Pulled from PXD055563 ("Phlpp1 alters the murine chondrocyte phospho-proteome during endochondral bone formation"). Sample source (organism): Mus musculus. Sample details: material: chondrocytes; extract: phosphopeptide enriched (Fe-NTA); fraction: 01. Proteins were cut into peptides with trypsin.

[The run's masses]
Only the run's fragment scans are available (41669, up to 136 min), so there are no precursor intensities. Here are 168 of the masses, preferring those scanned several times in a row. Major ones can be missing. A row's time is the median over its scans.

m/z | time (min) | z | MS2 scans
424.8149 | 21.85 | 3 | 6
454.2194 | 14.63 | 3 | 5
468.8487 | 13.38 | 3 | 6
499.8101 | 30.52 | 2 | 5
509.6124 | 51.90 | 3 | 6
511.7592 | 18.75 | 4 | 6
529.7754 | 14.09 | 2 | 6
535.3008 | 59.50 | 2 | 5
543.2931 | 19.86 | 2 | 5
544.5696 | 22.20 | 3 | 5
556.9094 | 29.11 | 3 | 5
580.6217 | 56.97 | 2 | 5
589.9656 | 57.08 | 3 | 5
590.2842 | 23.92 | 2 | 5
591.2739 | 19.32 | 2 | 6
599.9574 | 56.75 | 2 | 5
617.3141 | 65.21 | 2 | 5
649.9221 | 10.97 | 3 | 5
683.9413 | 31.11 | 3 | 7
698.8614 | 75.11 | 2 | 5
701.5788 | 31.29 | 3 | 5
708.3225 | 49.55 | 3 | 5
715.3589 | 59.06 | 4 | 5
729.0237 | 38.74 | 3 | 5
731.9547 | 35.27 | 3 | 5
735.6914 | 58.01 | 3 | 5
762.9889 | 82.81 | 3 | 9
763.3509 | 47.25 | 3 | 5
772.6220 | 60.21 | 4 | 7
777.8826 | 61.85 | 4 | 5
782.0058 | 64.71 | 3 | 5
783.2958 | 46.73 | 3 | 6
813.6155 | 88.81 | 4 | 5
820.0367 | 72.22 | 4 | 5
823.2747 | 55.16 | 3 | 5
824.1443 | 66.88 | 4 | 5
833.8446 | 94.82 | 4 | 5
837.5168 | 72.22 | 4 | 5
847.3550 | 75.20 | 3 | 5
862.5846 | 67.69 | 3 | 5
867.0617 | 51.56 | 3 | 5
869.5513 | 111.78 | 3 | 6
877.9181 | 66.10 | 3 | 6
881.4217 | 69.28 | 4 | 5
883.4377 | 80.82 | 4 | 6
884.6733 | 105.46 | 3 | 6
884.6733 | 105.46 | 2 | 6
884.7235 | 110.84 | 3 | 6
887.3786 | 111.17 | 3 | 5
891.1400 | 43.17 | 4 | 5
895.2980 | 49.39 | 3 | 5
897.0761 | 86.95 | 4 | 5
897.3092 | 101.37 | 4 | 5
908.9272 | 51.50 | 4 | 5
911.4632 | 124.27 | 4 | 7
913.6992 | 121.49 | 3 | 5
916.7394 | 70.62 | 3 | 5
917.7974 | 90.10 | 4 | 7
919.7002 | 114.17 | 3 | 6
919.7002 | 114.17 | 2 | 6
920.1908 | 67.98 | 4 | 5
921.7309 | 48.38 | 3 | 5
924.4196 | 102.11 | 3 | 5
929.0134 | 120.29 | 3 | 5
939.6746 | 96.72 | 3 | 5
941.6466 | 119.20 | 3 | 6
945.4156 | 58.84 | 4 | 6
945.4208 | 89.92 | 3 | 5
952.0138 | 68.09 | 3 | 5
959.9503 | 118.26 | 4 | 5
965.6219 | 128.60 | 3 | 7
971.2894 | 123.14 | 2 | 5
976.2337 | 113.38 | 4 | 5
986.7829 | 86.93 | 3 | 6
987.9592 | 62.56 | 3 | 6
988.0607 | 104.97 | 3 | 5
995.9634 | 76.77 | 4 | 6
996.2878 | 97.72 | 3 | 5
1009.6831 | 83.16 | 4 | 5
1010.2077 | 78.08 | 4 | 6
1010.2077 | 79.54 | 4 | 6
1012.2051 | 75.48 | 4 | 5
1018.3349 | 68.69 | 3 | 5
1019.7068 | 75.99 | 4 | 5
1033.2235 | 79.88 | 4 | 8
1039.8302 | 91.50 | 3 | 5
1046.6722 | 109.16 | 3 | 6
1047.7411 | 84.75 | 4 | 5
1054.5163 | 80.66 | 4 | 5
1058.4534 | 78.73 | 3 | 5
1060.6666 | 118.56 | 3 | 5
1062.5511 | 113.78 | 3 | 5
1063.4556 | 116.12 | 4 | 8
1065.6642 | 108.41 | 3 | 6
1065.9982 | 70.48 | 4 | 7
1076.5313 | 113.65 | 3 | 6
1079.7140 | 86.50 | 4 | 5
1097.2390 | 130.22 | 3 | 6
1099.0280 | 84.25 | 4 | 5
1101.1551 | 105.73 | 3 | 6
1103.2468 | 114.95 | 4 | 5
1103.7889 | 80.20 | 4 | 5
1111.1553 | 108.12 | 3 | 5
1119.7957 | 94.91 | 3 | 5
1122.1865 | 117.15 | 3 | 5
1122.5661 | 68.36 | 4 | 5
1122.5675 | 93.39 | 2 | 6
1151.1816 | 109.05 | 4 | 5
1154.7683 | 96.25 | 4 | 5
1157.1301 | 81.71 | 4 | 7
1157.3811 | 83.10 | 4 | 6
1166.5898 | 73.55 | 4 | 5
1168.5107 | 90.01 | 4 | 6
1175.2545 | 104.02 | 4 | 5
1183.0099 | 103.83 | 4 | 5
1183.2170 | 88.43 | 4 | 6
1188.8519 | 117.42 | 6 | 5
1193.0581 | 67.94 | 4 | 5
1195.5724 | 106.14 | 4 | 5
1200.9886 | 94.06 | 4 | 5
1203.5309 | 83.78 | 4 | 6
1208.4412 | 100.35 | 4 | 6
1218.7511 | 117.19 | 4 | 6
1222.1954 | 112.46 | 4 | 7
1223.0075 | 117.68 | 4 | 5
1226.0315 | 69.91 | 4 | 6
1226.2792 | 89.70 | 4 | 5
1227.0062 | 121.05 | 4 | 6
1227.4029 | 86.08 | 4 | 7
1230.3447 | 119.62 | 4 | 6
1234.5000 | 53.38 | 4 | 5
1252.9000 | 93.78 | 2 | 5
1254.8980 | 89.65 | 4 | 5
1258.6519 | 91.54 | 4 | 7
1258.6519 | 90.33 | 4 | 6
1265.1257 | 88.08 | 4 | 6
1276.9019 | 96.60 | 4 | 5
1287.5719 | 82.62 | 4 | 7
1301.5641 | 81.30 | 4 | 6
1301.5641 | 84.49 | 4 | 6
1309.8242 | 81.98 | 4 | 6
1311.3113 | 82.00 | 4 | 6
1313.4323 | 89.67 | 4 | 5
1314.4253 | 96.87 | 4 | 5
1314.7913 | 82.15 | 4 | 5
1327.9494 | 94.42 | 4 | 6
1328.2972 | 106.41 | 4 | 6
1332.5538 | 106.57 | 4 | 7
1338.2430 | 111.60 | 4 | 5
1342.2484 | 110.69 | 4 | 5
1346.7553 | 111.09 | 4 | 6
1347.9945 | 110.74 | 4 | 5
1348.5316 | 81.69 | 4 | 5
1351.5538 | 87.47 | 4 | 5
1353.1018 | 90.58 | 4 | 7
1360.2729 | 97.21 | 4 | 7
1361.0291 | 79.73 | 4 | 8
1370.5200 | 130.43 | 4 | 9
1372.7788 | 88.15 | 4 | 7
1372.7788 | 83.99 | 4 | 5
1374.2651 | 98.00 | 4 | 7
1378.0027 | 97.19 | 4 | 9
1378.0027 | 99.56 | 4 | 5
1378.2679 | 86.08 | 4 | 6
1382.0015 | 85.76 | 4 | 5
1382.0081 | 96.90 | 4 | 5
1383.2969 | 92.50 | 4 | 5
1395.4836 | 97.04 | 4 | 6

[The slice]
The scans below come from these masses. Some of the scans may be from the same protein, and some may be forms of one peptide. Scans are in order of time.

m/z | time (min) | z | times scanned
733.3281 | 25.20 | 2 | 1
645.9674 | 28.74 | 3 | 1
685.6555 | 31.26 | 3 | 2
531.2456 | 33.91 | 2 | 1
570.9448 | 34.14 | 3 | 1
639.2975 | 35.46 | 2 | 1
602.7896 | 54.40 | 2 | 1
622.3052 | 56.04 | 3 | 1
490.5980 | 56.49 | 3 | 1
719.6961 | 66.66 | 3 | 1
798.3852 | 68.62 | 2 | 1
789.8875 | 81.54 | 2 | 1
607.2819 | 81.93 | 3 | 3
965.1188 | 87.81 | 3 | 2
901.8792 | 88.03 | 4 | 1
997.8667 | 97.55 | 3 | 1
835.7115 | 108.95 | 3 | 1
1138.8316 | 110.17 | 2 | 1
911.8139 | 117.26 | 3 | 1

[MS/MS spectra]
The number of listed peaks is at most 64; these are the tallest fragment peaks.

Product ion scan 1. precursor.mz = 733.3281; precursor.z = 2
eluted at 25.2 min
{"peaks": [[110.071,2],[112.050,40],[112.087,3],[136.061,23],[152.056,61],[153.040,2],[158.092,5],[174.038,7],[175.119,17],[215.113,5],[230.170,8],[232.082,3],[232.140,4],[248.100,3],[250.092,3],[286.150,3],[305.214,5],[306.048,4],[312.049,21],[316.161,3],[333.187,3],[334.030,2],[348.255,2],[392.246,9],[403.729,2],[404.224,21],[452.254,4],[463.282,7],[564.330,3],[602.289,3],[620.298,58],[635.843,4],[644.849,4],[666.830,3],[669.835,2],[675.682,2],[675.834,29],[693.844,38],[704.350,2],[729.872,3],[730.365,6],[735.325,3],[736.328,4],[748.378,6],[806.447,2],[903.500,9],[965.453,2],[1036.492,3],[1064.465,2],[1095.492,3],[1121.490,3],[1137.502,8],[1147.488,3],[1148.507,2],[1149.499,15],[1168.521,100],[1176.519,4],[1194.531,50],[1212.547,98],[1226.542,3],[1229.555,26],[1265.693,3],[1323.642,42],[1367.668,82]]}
Leading candidate: [+304.2071]-SATS[+79.9663]DSEATGR 98%
Fragment assignments:
| m/z | ion |
|---|---|
| 620.298 | y6+ |
| 404.224 | y4+ |
| 175.119 | y1+ |
| 392.246 | b1+ |
| 463.282 | b2+ |
| 748.378 | b5-H3PO4+ |
| 215.113 | y2-NH3+ |
| 158.092 | y1-NH3+ |
| 305.214 | intact tag |
| 232.140 | y2+ |
| 564.330 | b3+ |
| 602.289 | y6-H2O+ |
| 735.325 | y7+ |
| 333.187 | y3+ |
| 316.161 | y3-NH3+ |
| 112.087 | imm(R-NH3) |

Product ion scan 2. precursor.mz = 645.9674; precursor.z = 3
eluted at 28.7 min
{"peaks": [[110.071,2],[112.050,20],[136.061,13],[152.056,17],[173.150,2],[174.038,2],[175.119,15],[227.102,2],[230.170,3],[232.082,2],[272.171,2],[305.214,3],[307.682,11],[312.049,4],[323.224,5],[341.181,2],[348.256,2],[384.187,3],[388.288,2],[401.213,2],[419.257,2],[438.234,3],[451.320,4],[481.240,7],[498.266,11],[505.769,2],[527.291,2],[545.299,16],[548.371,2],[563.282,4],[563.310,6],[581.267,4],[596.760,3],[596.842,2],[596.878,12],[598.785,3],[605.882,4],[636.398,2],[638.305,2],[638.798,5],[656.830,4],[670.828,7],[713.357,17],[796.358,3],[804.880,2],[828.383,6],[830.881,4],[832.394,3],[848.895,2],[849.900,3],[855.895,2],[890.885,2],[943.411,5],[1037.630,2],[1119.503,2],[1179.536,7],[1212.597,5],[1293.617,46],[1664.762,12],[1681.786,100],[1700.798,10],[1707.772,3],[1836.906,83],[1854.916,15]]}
Leading candidate: [+304.2071]-GGGS[+79.9663]PPRDDSQPPER 99%
Fragment assignments:
| m/z | ion |
|---|---|
| 1293.617 | y11+ |
| 713.357 | y6+ |
| 545.299 | b4-H3PO4+ |
| 175.119 | y1+ |
| 498.266 | y4+ |
| 670.828 | b11-H3PO4++ |
| 1179.536 | y10-NH3+ |
| 481.240 | y4-NH3+ |
| 828.383 | y7+ |
| 943.411 | y8+ |
| 1212.597 | b10-H3PO4+ |
| 638.798 | y11-NH3++ |
| 563.282 | b9-H3PO4++ |
| 581.267 | int. PPRDD |
| 305.214 | intact tag |
| 598.785 | y10++ |
| 384.187 | y3-NH3+ |
| 638.305 | y11-H2O++ |
| 419.257 | b2+ |
| 505.769 | b8-H3PO4++ |
| 401.213 | y3+ |

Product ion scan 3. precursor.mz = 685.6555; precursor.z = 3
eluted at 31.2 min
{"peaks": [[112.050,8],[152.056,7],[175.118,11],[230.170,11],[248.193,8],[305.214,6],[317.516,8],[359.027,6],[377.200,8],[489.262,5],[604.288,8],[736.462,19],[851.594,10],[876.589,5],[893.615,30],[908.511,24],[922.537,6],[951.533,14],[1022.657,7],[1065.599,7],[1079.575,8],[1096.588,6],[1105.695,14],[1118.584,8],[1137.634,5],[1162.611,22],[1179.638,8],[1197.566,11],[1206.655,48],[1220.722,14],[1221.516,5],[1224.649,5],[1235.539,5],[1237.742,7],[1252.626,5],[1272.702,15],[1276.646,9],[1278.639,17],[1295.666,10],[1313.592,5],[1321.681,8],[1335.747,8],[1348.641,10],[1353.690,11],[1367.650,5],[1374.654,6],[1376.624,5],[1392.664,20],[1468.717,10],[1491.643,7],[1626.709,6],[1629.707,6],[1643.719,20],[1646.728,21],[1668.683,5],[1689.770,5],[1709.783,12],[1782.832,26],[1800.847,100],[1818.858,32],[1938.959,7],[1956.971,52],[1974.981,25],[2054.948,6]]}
Leading candidate: [+304.2071]-S[+79.9663]DDEQSSADK[+304.2071]ER 99%
Fragment assignments:
| m/z | ion |
|---|---|
| 736.462 | y3+ |
| 175.118 | y1+ |
| 1353.690 | y9+ |
| 1468.717 | y10+ |
| 604.288 | b3-H3PO4+ |
| 1096.588 | y7+ |
| 2054.948 | precursor+ |
| 305.214 | intact tag |
| 1224.649 | y8+ |
| 489.262 | b2-H3PO4+ |
| 1221.516 | b9-H3PO4+ |

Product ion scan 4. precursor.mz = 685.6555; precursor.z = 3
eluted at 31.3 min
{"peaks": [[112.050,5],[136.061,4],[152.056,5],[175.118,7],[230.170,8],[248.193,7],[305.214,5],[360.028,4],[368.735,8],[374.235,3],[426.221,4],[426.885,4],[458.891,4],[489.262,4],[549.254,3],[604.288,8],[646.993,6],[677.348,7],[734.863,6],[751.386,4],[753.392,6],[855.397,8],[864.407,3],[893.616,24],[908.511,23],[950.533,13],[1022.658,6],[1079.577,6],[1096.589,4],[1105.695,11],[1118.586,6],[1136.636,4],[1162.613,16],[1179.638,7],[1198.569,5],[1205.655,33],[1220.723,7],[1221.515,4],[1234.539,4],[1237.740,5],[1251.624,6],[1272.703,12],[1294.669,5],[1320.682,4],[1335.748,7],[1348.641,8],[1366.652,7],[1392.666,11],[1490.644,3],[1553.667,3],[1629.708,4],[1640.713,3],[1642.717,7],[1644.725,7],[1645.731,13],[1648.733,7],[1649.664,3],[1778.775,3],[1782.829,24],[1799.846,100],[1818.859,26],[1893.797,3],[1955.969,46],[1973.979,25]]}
Leading candidate: [+304.2071]-S[+79.9663]DDEQSSADK[+304.2071]ER 90%
Fragment assignments:
| m/z | ion |
|---|---|
| 368.735 | y3++ |
| 604.288 | b3-H3PO4+ |
| 175.118 | y1+ |
| 677.348 | y9++ |
| 734.863 | y10++ |
| 305.214 | intact tag |
| 489.262 | b2-H3PO4+ |
| 1221.515 | b9-H3PO4+ |
| 1096.589 | y7+ |

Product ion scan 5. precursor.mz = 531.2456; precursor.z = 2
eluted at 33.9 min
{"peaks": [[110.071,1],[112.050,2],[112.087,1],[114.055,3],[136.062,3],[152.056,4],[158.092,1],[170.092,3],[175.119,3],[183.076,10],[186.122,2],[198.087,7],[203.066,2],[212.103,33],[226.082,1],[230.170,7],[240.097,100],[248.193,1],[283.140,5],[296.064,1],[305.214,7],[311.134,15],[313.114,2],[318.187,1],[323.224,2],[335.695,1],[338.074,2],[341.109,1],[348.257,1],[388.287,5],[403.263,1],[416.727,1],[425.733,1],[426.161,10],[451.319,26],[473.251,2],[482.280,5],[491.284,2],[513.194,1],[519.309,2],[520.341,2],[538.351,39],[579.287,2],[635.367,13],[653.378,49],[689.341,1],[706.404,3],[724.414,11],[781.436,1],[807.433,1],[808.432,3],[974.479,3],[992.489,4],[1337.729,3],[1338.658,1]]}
Leading candidate: [+42.0106]-AS[+79.9663]GADSK[+304.2071] 99%
Fragment assignments:
| m/z | ion |
|---|---|
| 240.097 | b3-H3PO4+ |
| 653.378 | y3+ |
| 538.351 | y2+ |
| 451.319 | y1+ |
| 311.134 | b4-H3PO4+ |
| 635.367 | y3-H2O+ |
| 724.414 | y4+ |
| 183.076 | b2-H3PO4+ |
| 426.161 | b5-H3PO4+ |
| 305.214 | intact tag |
| 706.404 | y4-H2O+ |
| 114.055 | b1+ |
| 520.341 | y2-H2O+ |
| 338.074 | b3+ |
| 203.066 | int. DS |
| 425.733 | y6-H3PO4++ |
| 781.436 | y5+ |
| 296.064 | int. S[+79.9663]GA |
| 513.194 | b6-H3PO4+ |

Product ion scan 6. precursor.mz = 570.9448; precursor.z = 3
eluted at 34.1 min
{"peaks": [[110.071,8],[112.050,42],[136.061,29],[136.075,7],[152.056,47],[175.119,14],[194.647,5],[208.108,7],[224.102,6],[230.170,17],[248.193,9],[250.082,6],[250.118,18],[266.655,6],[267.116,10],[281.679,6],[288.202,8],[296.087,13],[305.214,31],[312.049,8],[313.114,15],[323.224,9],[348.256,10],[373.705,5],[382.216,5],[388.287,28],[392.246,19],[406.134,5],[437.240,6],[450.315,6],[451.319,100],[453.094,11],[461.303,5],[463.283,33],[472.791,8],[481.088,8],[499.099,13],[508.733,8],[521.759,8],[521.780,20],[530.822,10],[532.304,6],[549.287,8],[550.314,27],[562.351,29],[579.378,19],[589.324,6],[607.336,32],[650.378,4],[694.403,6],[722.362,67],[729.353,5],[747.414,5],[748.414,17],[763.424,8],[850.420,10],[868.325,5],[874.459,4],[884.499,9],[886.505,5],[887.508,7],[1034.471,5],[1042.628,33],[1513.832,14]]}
Leading candidate: [+304.2071]-SASGDQS[+79.9663]DQK[+304.2071] 99%
Fragment assignments:
| m/z | ion |
|---|---|
| 451.319 | y1+ |
| 722.362 | b5+ |
| 463.283 | b2+ |
| 607.336 | b4+ |
| 305.214 | intact tag |
| 562.351 | y2-NH3+ |
| 550.314 | b3+ |
| 392.246 | b1+ |
| 579.378 | y2+ |
| 850.420 | b6+ |
| 763.424 | y4-H3PO4+ |
| 589.324 | b4-H2O+ |
| 281.679 | y2-NH3++ |
| 694.403 | y3+ |
| 532.304 | b3-H2O+ |
| 382.216 | y4-H3PO4++ |
| 1034.471 | b8-H3PO4+ |

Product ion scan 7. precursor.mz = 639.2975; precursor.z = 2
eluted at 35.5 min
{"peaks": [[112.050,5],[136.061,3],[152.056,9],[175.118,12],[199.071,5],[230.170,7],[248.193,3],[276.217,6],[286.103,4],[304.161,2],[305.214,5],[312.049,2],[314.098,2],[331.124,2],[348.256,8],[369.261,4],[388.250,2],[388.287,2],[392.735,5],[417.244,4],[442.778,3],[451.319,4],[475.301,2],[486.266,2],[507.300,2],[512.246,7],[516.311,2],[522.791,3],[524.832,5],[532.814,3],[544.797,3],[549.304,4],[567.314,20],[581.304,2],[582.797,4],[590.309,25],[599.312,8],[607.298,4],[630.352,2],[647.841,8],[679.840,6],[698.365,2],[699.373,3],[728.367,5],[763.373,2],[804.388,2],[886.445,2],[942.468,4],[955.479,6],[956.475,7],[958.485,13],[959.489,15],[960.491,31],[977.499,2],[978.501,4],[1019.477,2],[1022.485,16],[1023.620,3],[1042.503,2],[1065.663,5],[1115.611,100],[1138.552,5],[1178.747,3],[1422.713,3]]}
Leading candidate: [+304.2071]-M[+15.9949]GANS[+79.9663]LER 90%
Fragment assignments:
| m/z | ion |
|---|---|
| 590.309 | precursor-H3PO4++ |
| 175.118 | y1+ |
| 728.367 | y7-H3PO4+ |
| 305.214 | intact tag |
| 417.244 | y3+ |
| 607.298 | precursor-CH4SO++ |
| 630.352 | b4-CH4SO+ |
| 516.311 | b3-CH4SO+ |
| 304.161 | y2+ |
| 763.373 | b5-H3PO4+ |
| 486.266 | y4-H3PO4+ |

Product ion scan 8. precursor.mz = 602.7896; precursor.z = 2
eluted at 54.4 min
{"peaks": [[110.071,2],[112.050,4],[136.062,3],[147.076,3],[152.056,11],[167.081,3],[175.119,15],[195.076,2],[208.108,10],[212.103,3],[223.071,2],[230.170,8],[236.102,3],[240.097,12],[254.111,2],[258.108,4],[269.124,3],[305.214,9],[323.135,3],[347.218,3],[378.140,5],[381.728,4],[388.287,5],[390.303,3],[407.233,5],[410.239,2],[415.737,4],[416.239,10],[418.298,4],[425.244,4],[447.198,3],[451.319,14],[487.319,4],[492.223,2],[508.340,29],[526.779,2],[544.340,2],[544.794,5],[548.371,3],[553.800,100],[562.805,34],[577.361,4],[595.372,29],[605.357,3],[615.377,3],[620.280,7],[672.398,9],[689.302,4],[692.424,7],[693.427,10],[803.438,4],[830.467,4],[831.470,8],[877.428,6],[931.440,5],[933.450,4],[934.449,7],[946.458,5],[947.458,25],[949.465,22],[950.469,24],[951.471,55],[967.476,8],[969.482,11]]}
Leading candidate: [+304.2071]-IS[+79.9663]GAGMER 99%
Fragment assignments:
| m/z | ion |
|---|---|
| 553.800 | precursor-H3PO4++ |
| 175.119 | y1+ |
| 672.398 | b5-H3PO4+ |
| 305.214 | intact tag |
| 620.280 | y6+ |
| 418.298 | b1+ |
| 689.302 | y7-H3PO4+ |
| 803.438 | b6-H3PO4+ |
| 487.319 | b2-H3PO4+ |
| 390.303 | a1+ |
| 615.377 | b4-H3PO4+ |
| 544.340 | b3-H3PO4+ |
| 492.223 | y4+ |

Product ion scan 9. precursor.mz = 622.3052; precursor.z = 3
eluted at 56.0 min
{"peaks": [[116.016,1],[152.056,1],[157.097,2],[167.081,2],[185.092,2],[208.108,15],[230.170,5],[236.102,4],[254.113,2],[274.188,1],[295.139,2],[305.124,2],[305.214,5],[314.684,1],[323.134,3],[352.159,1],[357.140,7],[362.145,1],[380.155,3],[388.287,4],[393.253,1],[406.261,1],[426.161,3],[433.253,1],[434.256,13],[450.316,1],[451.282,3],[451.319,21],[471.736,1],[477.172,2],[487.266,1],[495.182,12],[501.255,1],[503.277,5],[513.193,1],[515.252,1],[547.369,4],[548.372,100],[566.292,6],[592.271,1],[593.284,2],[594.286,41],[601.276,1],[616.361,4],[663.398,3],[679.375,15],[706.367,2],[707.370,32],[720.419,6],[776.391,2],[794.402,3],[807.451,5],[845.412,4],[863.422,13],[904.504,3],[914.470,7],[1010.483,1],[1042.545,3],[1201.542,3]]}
Leading candidate: [+304.2071]-EC[+57.0215]ISS[+79.9663]PSGDPK[+304.2071] 99%
Fragment assignments:
| m/z | ion |
|---|---|
| 548.372 | y2+ |
| 594.286 | b2+ |
| 707.370 | b3+ |
| 451.319 | y1+ |
| 679.375 | a3+ |
| 434.256 | b1+ |
| 863.422 | b5-H3PO4+ |
| 357.140 | int. PSGD |
| 720.419 | y4+ |
| 566.292 | a2+ |
| 807.451 | y5+ |
| 305.214 | intact tag |
| 794.402 | b4+ |
| 663.398 | y3+ |
| 904.504 | y6+ |
| 185.092 | int. PS |
| 167.081 | int. PS-H2O |
| 157.097 | int. PS-CO |
| 776.391 | b4-H2O+ |
| 487.266 | y7-H3PO4++ |
| 406.261 | a1+ |

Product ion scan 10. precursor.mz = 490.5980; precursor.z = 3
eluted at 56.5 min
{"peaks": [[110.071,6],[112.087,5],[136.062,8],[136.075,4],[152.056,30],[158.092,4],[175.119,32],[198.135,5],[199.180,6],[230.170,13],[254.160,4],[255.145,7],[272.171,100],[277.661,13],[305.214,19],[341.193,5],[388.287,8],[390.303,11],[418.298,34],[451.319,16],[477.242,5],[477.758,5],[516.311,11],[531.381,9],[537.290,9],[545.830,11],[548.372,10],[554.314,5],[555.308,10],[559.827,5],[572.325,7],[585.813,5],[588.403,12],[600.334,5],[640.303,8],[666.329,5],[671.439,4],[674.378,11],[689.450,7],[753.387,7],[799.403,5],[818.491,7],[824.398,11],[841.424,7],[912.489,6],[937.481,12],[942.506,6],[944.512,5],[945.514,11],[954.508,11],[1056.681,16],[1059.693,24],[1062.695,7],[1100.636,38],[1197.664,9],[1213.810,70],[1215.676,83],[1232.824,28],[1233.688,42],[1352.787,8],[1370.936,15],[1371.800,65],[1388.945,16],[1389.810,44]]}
Leading candidate: [+304.2071]-ILGTEGRS[+79.9663]PR 99%
Fragment assignments:
| m/z | ion |
|---|---|
| 272.171 | y2+ |
| 1100.636 | b8-H3PO4+ |
| 418.298 | b1+ |
| 175.119 | y1+ |
| 305.214 | intact tag |
| 277.661 | y5-H3PO4++ |
| 588.403 | b3+ |
| 954.508 | y9-H3PO4+ |
| 390.303 | a1+ |
| 516.311 | b7++ |
| 531.381 | b2+ |
| 818.491 | b5+ |
| 255.145 | y2-NH3+ |
| 841.424 | y8-H3PO4+ |
| 689.450 | b4+ |
| 554.314 | y5-H3PO4+ |
| 341.193 | y3-H3PO4+ |
| 477.758 | y9-H3PO4++ |
| 112.087 | imm(R-NH3) |
| 671.439 | b4-H2O+ |
| 254.160 | y2-H2O+ |
| 158.092 | y1-NH3+ |

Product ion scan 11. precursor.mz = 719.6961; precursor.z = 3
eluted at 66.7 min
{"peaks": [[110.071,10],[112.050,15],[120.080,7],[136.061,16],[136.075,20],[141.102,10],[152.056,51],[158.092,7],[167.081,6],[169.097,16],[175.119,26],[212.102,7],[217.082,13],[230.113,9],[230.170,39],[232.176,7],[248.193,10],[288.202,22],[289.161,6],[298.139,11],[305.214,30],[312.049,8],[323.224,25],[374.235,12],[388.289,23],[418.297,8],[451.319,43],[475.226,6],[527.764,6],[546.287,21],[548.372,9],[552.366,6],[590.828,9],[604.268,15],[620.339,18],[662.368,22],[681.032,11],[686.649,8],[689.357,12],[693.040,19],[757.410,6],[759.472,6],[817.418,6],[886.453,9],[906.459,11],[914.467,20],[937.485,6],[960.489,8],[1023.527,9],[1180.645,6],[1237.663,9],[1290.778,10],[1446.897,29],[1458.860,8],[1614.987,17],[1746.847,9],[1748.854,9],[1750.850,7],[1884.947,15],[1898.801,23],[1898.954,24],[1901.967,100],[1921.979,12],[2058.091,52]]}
Leading candidate: [+304.2071]-S[+79.9663]FAATDSK[+304.2071]DEELR 70%; else [+304.2071]-SFAAT[+79.9663]DSK[+304.2071]DEELR 15%
Fragment assignments for the first candidate:
| m/z | ion |
|---|---|
| 305.214 | intact tag |
| 175.119 | y1+ |
| 288.202 | y2+ |
| 546.287 | y4+ |
| 590.828 | y7++ |
| 886.453 | b11-H3PO4++ |
| 158.092 | y1-NH3+ |
| 120.080 | imm(F) |
| 757.410 | b9-H3PO4++ |
| 1180.645 | y7+ |

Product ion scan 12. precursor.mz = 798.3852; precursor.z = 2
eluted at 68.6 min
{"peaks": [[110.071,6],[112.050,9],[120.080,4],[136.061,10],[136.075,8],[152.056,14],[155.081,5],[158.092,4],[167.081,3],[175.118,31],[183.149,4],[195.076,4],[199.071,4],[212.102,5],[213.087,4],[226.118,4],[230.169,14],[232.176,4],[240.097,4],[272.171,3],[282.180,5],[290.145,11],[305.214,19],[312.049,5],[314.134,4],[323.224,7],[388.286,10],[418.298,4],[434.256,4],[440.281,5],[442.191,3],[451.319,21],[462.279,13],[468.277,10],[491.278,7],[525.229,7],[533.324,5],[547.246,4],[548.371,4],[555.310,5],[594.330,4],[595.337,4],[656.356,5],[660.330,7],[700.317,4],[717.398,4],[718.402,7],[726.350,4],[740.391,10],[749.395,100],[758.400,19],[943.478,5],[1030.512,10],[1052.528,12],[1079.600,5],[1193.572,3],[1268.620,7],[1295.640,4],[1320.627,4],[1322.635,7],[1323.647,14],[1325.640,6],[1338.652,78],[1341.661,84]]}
Leading candidate: [+304.2071]-YSTIS[+79.9663]LQEDR 98%
Fragment assignments:
| m/z | ion |
|---|---|
| 749.395 | precursor-H3PO4++ |
| 175.118 | y1+ |
| 305.214 | intact tag |
| 290.145 | y2+ |
| 468.277 | b1+ |
| 1030.512 | y9-H3PO4+ |
| 136.075 | imm(Y) |
| 660.330 | y5+ |
| 1079.600 | b7-H3PO4+ |
| 440.281 | a1+ |
| 555.310 | b2+ |
| 656.356 | b3+ |
| 943.478 | y8-H3PO4+ |
| 158.092 | y1-NH3+ |
| 547.246 | y4+ |

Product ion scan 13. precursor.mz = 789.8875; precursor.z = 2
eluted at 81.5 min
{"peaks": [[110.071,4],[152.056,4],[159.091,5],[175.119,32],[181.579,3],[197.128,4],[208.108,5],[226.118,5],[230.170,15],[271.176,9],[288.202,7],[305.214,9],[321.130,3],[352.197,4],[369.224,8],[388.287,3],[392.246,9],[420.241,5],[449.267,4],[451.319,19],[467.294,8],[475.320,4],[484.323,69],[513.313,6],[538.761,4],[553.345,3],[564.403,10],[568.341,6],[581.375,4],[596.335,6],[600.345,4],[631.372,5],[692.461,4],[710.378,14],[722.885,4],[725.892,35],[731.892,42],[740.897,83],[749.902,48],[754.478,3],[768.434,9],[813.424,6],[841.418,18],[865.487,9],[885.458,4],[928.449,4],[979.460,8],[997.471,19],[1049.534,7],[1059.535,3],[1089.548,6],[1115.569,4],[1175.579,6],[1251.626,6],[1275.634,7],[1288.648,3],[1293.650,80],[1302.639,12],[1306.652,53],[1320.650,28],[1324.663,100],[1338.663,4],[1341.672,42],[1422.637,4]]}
Leading candidate: [+304.2071]-SGFGGMSS[+79.9663]PVIR 99%
Fragment assignments:
| m/z | ion |
|---|---|
| 740.897 | precursor-H3PO4++ |
| 484.323 | y4+ |
| 175.119 | y1+ |
| 997.471 | b8-H3PO4+ |
| 841.418 | b6+ |
| 710.378 | b5+ |
| 392.246 | b1+ |
| 271.176 | y2-NH3+ |
| 305.214 | intact tag |
| 467.294 | y4-NH3+ |
| 288.202 | y2+ |
| 813.424 | a6+ |
| 568.341 | a3+ |
| 1089.548 | y11-H3PO4+ |
| 596.335 | b3+ |
| 928.449 | b7+ |
| 449.267 | b2+ |
| 885.458 | y9-H3PO4+ |
| 553.345 | y5-H3PO4+ |

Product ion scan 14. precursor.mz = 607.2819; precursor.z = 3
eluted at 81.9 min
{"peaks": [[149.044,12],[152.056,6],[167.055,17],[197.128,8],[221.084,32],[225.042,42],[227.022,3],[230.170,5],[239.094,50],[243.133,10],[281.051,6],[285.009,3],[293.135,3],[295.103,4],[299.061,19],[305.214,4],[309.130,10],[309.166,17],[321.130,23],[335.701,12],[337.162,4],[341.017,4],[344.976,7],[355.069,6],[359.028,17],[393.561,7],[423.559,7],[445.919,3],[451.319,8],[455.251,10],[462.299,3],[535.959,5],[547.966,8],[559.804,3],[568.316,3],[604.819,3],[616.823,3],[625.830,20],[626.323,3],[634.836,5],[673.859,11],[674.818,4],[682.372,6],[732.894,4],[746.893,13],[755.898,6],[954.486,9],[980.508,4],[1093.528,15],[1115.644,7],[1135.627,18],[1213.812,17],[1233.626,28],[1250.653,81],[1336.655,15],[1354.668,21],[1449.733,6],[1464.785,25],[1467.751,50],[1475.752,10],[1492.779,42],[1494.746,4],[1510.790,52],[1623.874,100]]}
Leading candidate: not identified

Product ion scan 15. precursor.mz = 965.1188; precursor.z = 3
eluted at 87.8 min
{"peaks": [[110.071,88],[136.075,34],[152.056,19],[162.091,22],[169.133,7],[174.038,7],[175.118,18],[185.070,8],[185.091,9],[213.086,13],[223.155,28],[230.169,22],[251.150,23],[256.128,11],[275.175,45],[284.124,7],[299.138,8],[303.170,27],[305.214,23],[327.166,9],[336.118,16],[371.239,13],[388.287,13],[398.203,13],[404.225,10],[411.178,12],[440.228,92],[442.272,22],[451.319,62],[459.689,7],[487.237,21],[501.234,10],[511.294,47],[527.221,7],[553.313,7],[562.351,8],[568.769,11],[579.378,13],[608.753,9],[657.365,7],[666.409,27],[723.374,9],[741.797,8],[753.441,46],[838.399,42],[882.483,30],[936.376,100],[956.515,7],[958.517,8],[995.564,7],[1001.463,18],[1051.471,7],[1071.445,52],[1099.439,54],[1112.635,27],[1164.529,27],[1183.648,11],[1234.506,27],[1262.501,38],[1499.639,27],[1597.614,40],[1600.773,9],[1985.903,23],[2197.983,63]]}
Leading candidate: [+304.2071]-HS[+79.9663]PDDYYYGDISTLESSQK[+304.2071] 99%
Fragment assignments:
| m/z | ion |
|---|---|
| 936.376 | b5+ |
| 110.071 | imm(H) |
| 451.319 | y1+ |
| 1099.439 | b6+ |
| 1071.445 | a6+ |
| 511.294 | b2-H3PO4+ |
| 753.441 | y4+ |
| 838.399 | b5-H3PO4+ |
| 1597.614 | b10+ |
| 1262.501 | b7+ |
| 136.075 | imm(Y) |
| 882.483 | y5+ |
| 1234.506 | a7+ |
| 1499.639 | b10-H3PO4+ |
| 1164.529 | b7-H3PO4+ |
| 666.409 | y3+ |
| 305.214 | intact tag |
| 442.272 | b1+ |
| 1001.463 | b6-H3PO4+ |
| 336.118 | int. YGD |
| 579.378 | y2+ |
| 213.086 | int. PD |
| 411.178 | b4++ |
| 1183.648 | y8+ |
| 501.234 | b6-H3PO4++ |
| 185.091 | int. PD-CO |
| 723.374 | b4-H3PO4+ |
| 562.351 | y2-NH3+ |
| 741.797 | b9++ |
| 995.564 | y6+ |
| 459.689 | b5-H2O++ |

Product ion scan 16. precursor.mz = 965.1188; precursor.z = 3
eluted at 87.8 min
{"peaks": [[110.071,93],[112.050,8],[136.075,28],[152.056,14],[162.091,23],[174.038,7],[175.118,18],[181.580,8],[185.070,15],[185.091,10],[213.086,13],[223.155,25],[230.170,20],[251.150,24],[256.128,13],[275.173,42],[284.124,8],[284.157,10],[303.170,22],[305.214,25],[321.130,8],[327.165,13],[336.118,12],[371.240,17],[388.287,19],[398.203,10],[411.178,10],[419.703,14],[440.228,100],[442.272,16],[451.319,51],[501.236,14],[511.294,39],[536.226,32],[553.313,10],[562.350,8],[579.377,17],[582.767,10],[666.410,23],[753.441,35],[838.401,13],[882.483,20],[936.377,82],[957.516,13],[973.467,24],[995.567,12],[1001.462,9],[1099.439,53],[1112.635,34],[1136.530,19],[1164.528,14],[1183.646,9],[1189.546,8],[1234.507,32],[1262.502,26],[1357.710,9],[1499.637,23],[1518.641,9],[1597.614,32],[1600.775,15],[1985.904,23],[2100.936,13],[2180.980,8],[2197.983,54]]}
Same precursor as scan 15 and at about the same time. Recurring here: that scan's b10+, y1+, y2+, y3+, y4+, y5+, y6+ and y8+.
Leading candidate: [+304.2071]-HS[+79.9663]PDDYYYGDISTLESSQK[+304.2071] 99%
Fragment assignments:
| m/z | ion |
|---|---|
| 110.071 | imm(H) |
| 936.377 | b5+ |
| 1099.439 | b6+ |
| 451.319 | y1+ |
| 511.294 | b2-H3PO4+ |
| 753.441 | y4+ |
| 1597.614 | b10+ |
| 1234.507 | a7+ |
| 136.075 | imm(Y) |
| 1262.502 | b7+ |
| 305.214 | intact tag |
| 666.410 | y3+ |
| 1499.637 | b10-H3PO4+ |
| 882.483 | y5+ |
| 579.377 | y2+ |
| 442.272 | b1+ |
| 501.236 | b6-H3PO4++ |
| 419.703 | b5-H3PO4++ |
| 1164.528 | b7-H3PO4+ |
| 838.401 | b5-H3PO4+ |
| 213.086 | int. PD |
| 995.567 | y6+ |
| 336.118 | int. YGD |
| 185.091 | int. PD-CO |
| 411.178 | b4++ |
| 582.767 | b7-H3PO4++ |
| 1001.462 | b6-H3PO4+ |
| 1183.646 | y8+ |
| 562.350 | y2-NH3+ |

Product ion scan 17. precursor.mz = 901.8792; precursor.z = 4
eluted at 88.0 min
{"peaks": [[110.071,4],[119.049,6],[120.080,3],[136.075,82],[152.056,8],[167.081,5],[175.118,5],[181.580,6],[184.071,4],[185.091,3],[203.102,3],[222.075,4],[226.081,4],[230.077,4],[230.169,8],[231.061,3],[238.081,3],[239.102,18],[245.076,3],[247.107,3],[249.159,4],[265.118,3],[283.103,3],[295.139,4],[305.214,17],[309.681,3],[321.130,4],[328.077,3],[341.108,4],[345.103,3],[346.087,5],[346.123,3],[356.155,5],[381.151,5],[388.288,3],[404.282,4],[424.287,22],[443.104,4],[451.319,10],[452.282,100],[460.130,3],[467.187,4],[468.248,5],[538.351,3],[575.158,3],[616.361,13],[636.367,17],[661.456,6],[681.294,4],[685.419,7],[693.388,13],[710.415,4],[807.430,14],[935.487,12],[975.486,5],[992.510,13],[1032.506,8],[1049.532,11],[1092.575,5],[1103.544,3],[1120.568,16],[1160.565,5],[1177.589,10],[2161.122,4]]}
Leading candidate: [+304.2071]-FPSGNQGGAGPSQGSGGGTGGS[+79.9663]VYTEDNDDDLYG 25%; else [+304.2071]-FPSGNQGGAGPS[+79.9663]QGSGGGTGGSVYTEDNDDDLYG 20%; else [+304.2071]-FPSGNQGGAGPSQGS[+79.9663]GGGTGGSVYTEDNDDDLYG 15%; else [+304.2071]-FPSGNQGGAGPSQGSGGGTGGSVYT[+79.9663]EDNDDDLYG 10%
Fragment assignments for the first candidate:
| m/z | ion |
|---|---|
| 452.282 | b1+ |
| 136.075 | imm(Y) |
| 424.287 | a1+ |
| 239.102 | y2+ |
| 636.367 | b3+ |
| 305.214 | intact tag |
| 1120.568 | b9+ |
| 807.430 | b5+ |
| 693.388 | b4+ |
| 992.510 | b7+ |
| 935.487 | b6+ |
| 1049.532 | b8+ |
| 1177.589 | b10+ |
| 1032.506 | b8-NH3+ |
| 975.486 | b7-NH3+ |
| 167.081 | int. PS-H2O |
| 1092.575 | a9+ |
| 356.155 | int. PSGN |
| 1160.565 | b10-NH3+ |
| 346.087 | int. DDD |
| 230.077 | int. DN |
| 346.123 | int. TED |
| 247.107 | int. YT-H2O |
| 120.080 | imm(F) |
| 1103.544 | b9-NH3+ |
| 460.130 | int. DNDD |
| 265.118 | int. YT |
| 185.091 | int. PS |
| 245.076 | int. ED |
| 345.103 | int. DND |
| 231.061 | int. DD |

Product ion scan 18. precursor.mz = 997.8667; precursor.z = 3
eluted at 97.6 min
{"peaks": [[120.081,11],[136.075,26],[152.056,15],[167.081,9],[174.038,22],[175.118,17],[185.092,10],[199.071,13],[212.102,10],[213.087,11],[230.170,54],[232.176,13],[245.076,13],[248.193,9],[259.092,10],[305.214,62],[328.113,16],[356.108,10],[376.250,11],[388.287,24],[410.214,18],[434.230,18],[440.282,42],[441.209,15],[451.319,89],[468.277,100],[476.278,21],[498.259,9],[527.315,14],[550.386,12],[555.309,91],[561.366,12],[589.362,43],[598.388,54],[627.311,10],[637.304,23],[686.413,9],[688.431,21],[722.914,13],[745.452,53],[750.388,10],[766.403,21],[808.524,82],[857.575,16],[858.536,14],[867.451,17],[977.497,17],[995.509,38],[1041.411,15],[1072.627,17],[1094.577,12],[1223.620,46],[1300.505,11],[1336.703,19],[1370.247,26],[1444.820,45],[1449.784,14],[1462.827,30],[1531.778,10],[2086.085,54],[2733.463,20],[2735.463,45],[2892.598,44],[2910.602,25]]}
Leading candidate: [+304.2071]-YSPNTQVEILPQGRES[+79.9663]PIFK[+304.2071] 99%
Fragment assignments:
| m/z | ion |
|---|---|
| 468.277 | b1+ |
| 555.309 | b2+ |
| 451.319 | y1+ |
| 808.524 | y4+ |
| 305.214 | intact tag |
| 598.388 | y2+ |
| 2086.085 | b16-H3PO4+ |
| 1223.620 | b8+ |
| 1444.820 | y10-H3PO4+ |
| 440.282 | a1+ |
| 995.509 | b6+ |
| 136.075 | imm(Y) |
| 766.403 | b4+ |
| 1336.703 | b9+ |
| 867.451 | b5+ |
| 977.497 | b6-H2O+ |
| 441.209 | int. PNTQ |
| 1449.784 | b10+ |
| 527.315 | a2+ |
| 722.914 | y10-H3PO4++ |
| 1094.577 | b7+ |
| 120.081 | imm(F) |
| 212.102 | int. PN |
| 185.092 | int. SP |
| 167.081 | int. SP-H2O |

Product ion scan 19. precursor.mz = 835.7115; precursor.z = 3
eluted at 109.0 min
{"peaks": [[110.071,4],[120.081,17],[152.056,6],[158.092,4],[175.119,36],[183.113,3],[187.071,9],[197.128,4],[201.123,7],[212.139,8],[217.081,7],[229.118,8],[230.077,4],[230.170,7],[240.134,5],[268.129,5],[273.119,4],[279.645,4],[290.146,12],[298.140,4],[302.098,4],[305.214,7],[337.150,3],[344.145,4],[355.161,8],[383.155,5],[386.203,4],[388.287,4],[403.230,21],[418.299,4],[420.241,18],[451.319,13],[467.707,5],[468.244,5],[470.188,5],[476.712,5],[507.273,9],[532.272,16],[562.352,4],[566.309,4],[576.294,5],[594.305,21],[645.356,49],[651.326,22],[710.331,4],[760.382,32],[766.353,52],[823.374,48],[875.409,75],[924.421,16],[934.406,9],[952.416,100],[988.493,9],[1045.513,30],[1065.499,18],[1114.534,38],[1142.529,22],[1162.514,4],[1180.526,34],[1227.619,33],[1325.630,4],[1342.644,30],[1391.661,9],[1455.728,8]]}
Leading candidate: [+304.2071]-DSSGDGELDLS[+79.9663]GIDDLEIDR 99%
Fragment assignments:
| m/z | ion |
|---|---|
| 952.416 | b7+ |
| 875.409 | y7+ |
| 766.353 | b5+ |
| 645.356 | y5+ |
| 823.374 | b6+ |
| 1114.534 | y10-H3PO4+ |
| 175.119 | y1+ |
| 1180.526 | b9+ |
| 1227.619 | y11-H3PO4+ |
| 760.382 | y6+ |
| 1342.644 | y12-H3PO4+ |
| 1045.513 | y9+ |
| 651.326 | b4+ |
| 403.230 | y3+ |
| 594.305 | b3+ |
| 420.241 | b1+ |
| 1065.499 | b8+ |
| 532.272 | y4+ |
| 924.421 | a7+ |
| 290.146 | y2+ |
| 507.273 | b2+ |
| 187.071 | int. GE |
| 988.493 | y8+ |
| 934.406 | b7-H2O+ |
| 229.118 | int. LD |
| 1455.728 | y13-H3PO4+ |
| 305.214 | intact tag |
| 201.123 | int. LD-CO |
| 576.294 | b3-H2O+ |
| 1162.514 | b9-H2O+ |
| 386.203 | y3-NH3+ |
| 566.309 | a3+ |
| 273.119 | y2-NH3+ |
| 344.145 | int. IDD |
| 158.092 | y1-NH3+ |
| 302.098 | int. DGE |
| 230.077 | int. GDG |

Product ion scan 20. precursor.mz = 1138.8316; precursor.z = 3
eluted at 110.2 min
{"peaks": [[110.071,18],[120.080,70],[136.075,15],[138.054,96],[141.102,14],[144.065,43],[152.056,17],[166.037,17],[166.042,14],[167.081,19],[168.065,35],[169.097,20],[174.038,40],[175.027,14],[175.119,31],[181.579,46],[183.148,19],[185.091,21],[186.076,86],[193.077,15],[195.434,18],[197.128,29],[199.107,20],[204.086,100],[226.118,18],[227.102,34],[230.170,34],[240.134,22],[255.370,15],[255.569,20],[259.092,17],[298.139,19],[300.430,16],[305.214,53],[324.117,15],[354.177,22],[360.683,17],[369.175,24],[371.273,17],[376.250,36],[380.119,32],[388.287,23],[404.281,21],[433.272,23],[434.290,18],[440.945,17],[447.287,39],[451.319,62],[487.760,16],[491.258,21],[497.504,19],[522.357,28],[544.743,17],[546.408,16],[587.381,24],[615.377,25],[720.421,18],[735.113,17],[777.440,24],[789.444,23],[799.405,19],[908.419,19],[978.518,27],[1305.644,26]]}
Leading candidate: none found

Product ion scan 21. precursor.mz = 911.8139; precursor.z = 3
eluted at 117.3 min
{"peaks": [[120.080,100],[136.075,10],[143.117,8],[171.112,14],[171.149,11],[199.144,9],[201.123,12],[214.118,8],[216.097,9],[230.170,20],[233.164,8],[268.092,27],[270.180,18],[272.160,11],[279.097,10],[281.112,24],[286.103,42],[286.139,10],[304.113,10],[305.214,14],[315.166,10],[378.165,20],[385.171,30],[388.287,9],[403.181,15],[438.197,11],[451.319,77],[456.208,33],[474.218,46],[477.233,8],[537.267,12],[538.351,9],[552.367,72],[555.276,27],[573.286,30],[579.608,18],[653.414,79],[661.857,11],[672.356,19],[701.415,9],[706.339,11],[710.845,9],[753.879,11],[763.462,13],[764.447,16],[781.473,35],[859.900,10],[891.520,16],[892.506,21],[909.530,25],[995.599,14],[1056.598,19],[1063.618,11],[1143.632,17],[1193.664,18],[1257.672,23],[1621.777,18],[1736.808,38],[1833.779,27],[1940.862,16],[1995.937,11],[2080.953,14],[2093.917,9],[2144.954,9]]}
Leading candidate: DSTVAVVVYDITNVNSFQQTTK[+304.2071] 99%
Fragment assignments:
| m/z | ion |
|---|---|
| 120.080 | imm(F) |
| 653.414 | y3+ |
| 451.319 | y1+ |
| 552.367 | y2+ |
| 474.218 | b5+ |
| 286.103 | b3-H2O+ |
| 781.473 | y4+ |
| 456.208 | b5-H2O+ |
| 573.286 | b6+ |
| 385.171 | b4-H2O+ |
| 555.276 | b6-H2O+ |
| 909.530 | y5+ |
| 1257.672 | y8+ |
| 892.506 | y5-NH3+ |
| 378.165 | int. VYD |
| 672.356 | b7+ |
| 1056.598 | y6+ |
| 270.180 | int. VAV |
| 1143.632 | y7+ |
| 764.447 | y4-NH3+ |
| 891.520 | y5-H2O+ |
| 403.181 | b4+ |
| 305.214 | intact tag |
| 171.112 | int. VA |
| 763.462 | y4-H2O+ |
| 201.123 | int. TV |
| 272.160 | int. TVA |
| 171.149 | int. VV-CO |
| 304.113 | b3+ |
| 315.166 | int. TNV |
| 279.097 | int. YD |
| 136.075 | imm(Y) |
| 199.144 | int. VV |
| 216.097 | int. TN |
| 477.233 | int. VVYD |
| 214.118 | int. NV |
| 143.117 | int. VA-CO |

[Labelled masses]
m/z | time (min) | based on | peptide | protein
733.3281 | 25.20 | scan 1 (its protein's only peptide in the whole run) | [+304.2071]-SATS[+79.9663]DSEATGR | Ngrn (rests on one peptide)
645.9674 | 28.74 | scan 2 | [+304.2071]-GGGS[+79.9663]PPRDDSQPPER | Brf1
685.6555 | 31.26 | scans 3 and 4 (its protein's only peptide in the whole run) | [+304.2071]-S[+79.9663]DDEQSSADK[+304.2071]ER | Arnt (rests on one peptide)
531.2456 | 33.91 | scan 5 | [+42.0106]-AS[+79.9663]GADSK[+304.2071] | Vcp
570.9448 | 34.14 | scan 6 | [+304.2071]-SASGDQS[+79.9663]DQK[+304.2071] | P4ha1
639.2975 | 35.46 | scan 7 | [+304.2071]-M[+15.9949]GANS[+79.9663]LER | Hnrnpm
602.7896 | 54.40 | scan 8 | [+304.2071]-IS[+79.9663]GAGMER | Hnrnpm
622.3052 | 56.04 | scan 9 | [+304.2071]-EC[+57.0215]ISS[+79.9663]PSGDPK[+304.2071] | Brf1
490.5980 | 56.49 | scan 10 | [+304.2071]-ILGTEGRS[+79.9663]PR | Nup107
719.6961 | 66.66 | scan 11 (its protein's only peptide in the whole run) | [+304.2071]-S[+79.9663]FAATDSK[+304.2071]DEELR (site uncertain) | Slc66a2 (rests on one peptide)
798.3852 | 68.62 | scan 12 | [+304.2071]-YSTIS[+79.9663]LQEDR | Hycc2
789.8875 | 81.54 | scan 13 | [+304.2071]-SGFGGMSS[+79.9663]PVIR | Nup107
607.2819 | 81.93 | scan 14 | no label | -
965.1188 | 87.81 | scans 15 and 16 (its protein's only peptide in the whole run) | [+304.2071]-HS[+79.9663]PDDYYYGDISTLESSQK[+304.2071] | Hmgxb4 (rests on one peptide)
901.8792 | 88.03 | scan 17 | [+304.2071]-FPSGNQGGAGPSQGSGGGTGGS[+79.9663]VYTEDNDDDLYG (only a guess) | Vcp, if the peptide is right
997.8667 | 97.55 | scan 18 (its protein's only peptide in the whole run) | [+304.2071]-YSPNTQVEILPQGRES[+79.9663]PIFK[+304.2071] | Capg (rests on one peptide)
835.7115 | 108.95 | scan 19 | [+304.2071]-DSSGDGELDLS[+79.9663]GIDDLEIDR | Brf1
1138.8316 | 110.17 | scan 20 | no label | -
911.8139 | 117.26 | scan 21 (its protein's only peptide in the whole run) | DSTVAVVVYDITNVNSFQQTTK[+304.2071] | Rab6a (rests on one peptide)

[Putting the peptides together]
- Scans 2, 9 and 19: 3 peptides of Transcription factor IIIB 90 kDa subunit (Brf1, Q8CFK2). These scans cover residues 428-458 and 549-563 of its 676 residues.
- Scans 7 and 8: 2 peptides of Heterogeneous nuclear ribonucleoprotein M (Hnrnpm, Q9D0E1). These scans cover residues 410-417 and 570-577 of its 729 residues.
- Scans 10 and 13: 2 peptides of Nuclear pore complex protein Nup107 (Nup107, Q8BH74). These scans cover residues 4-15 and 80-89 of its 926 residues.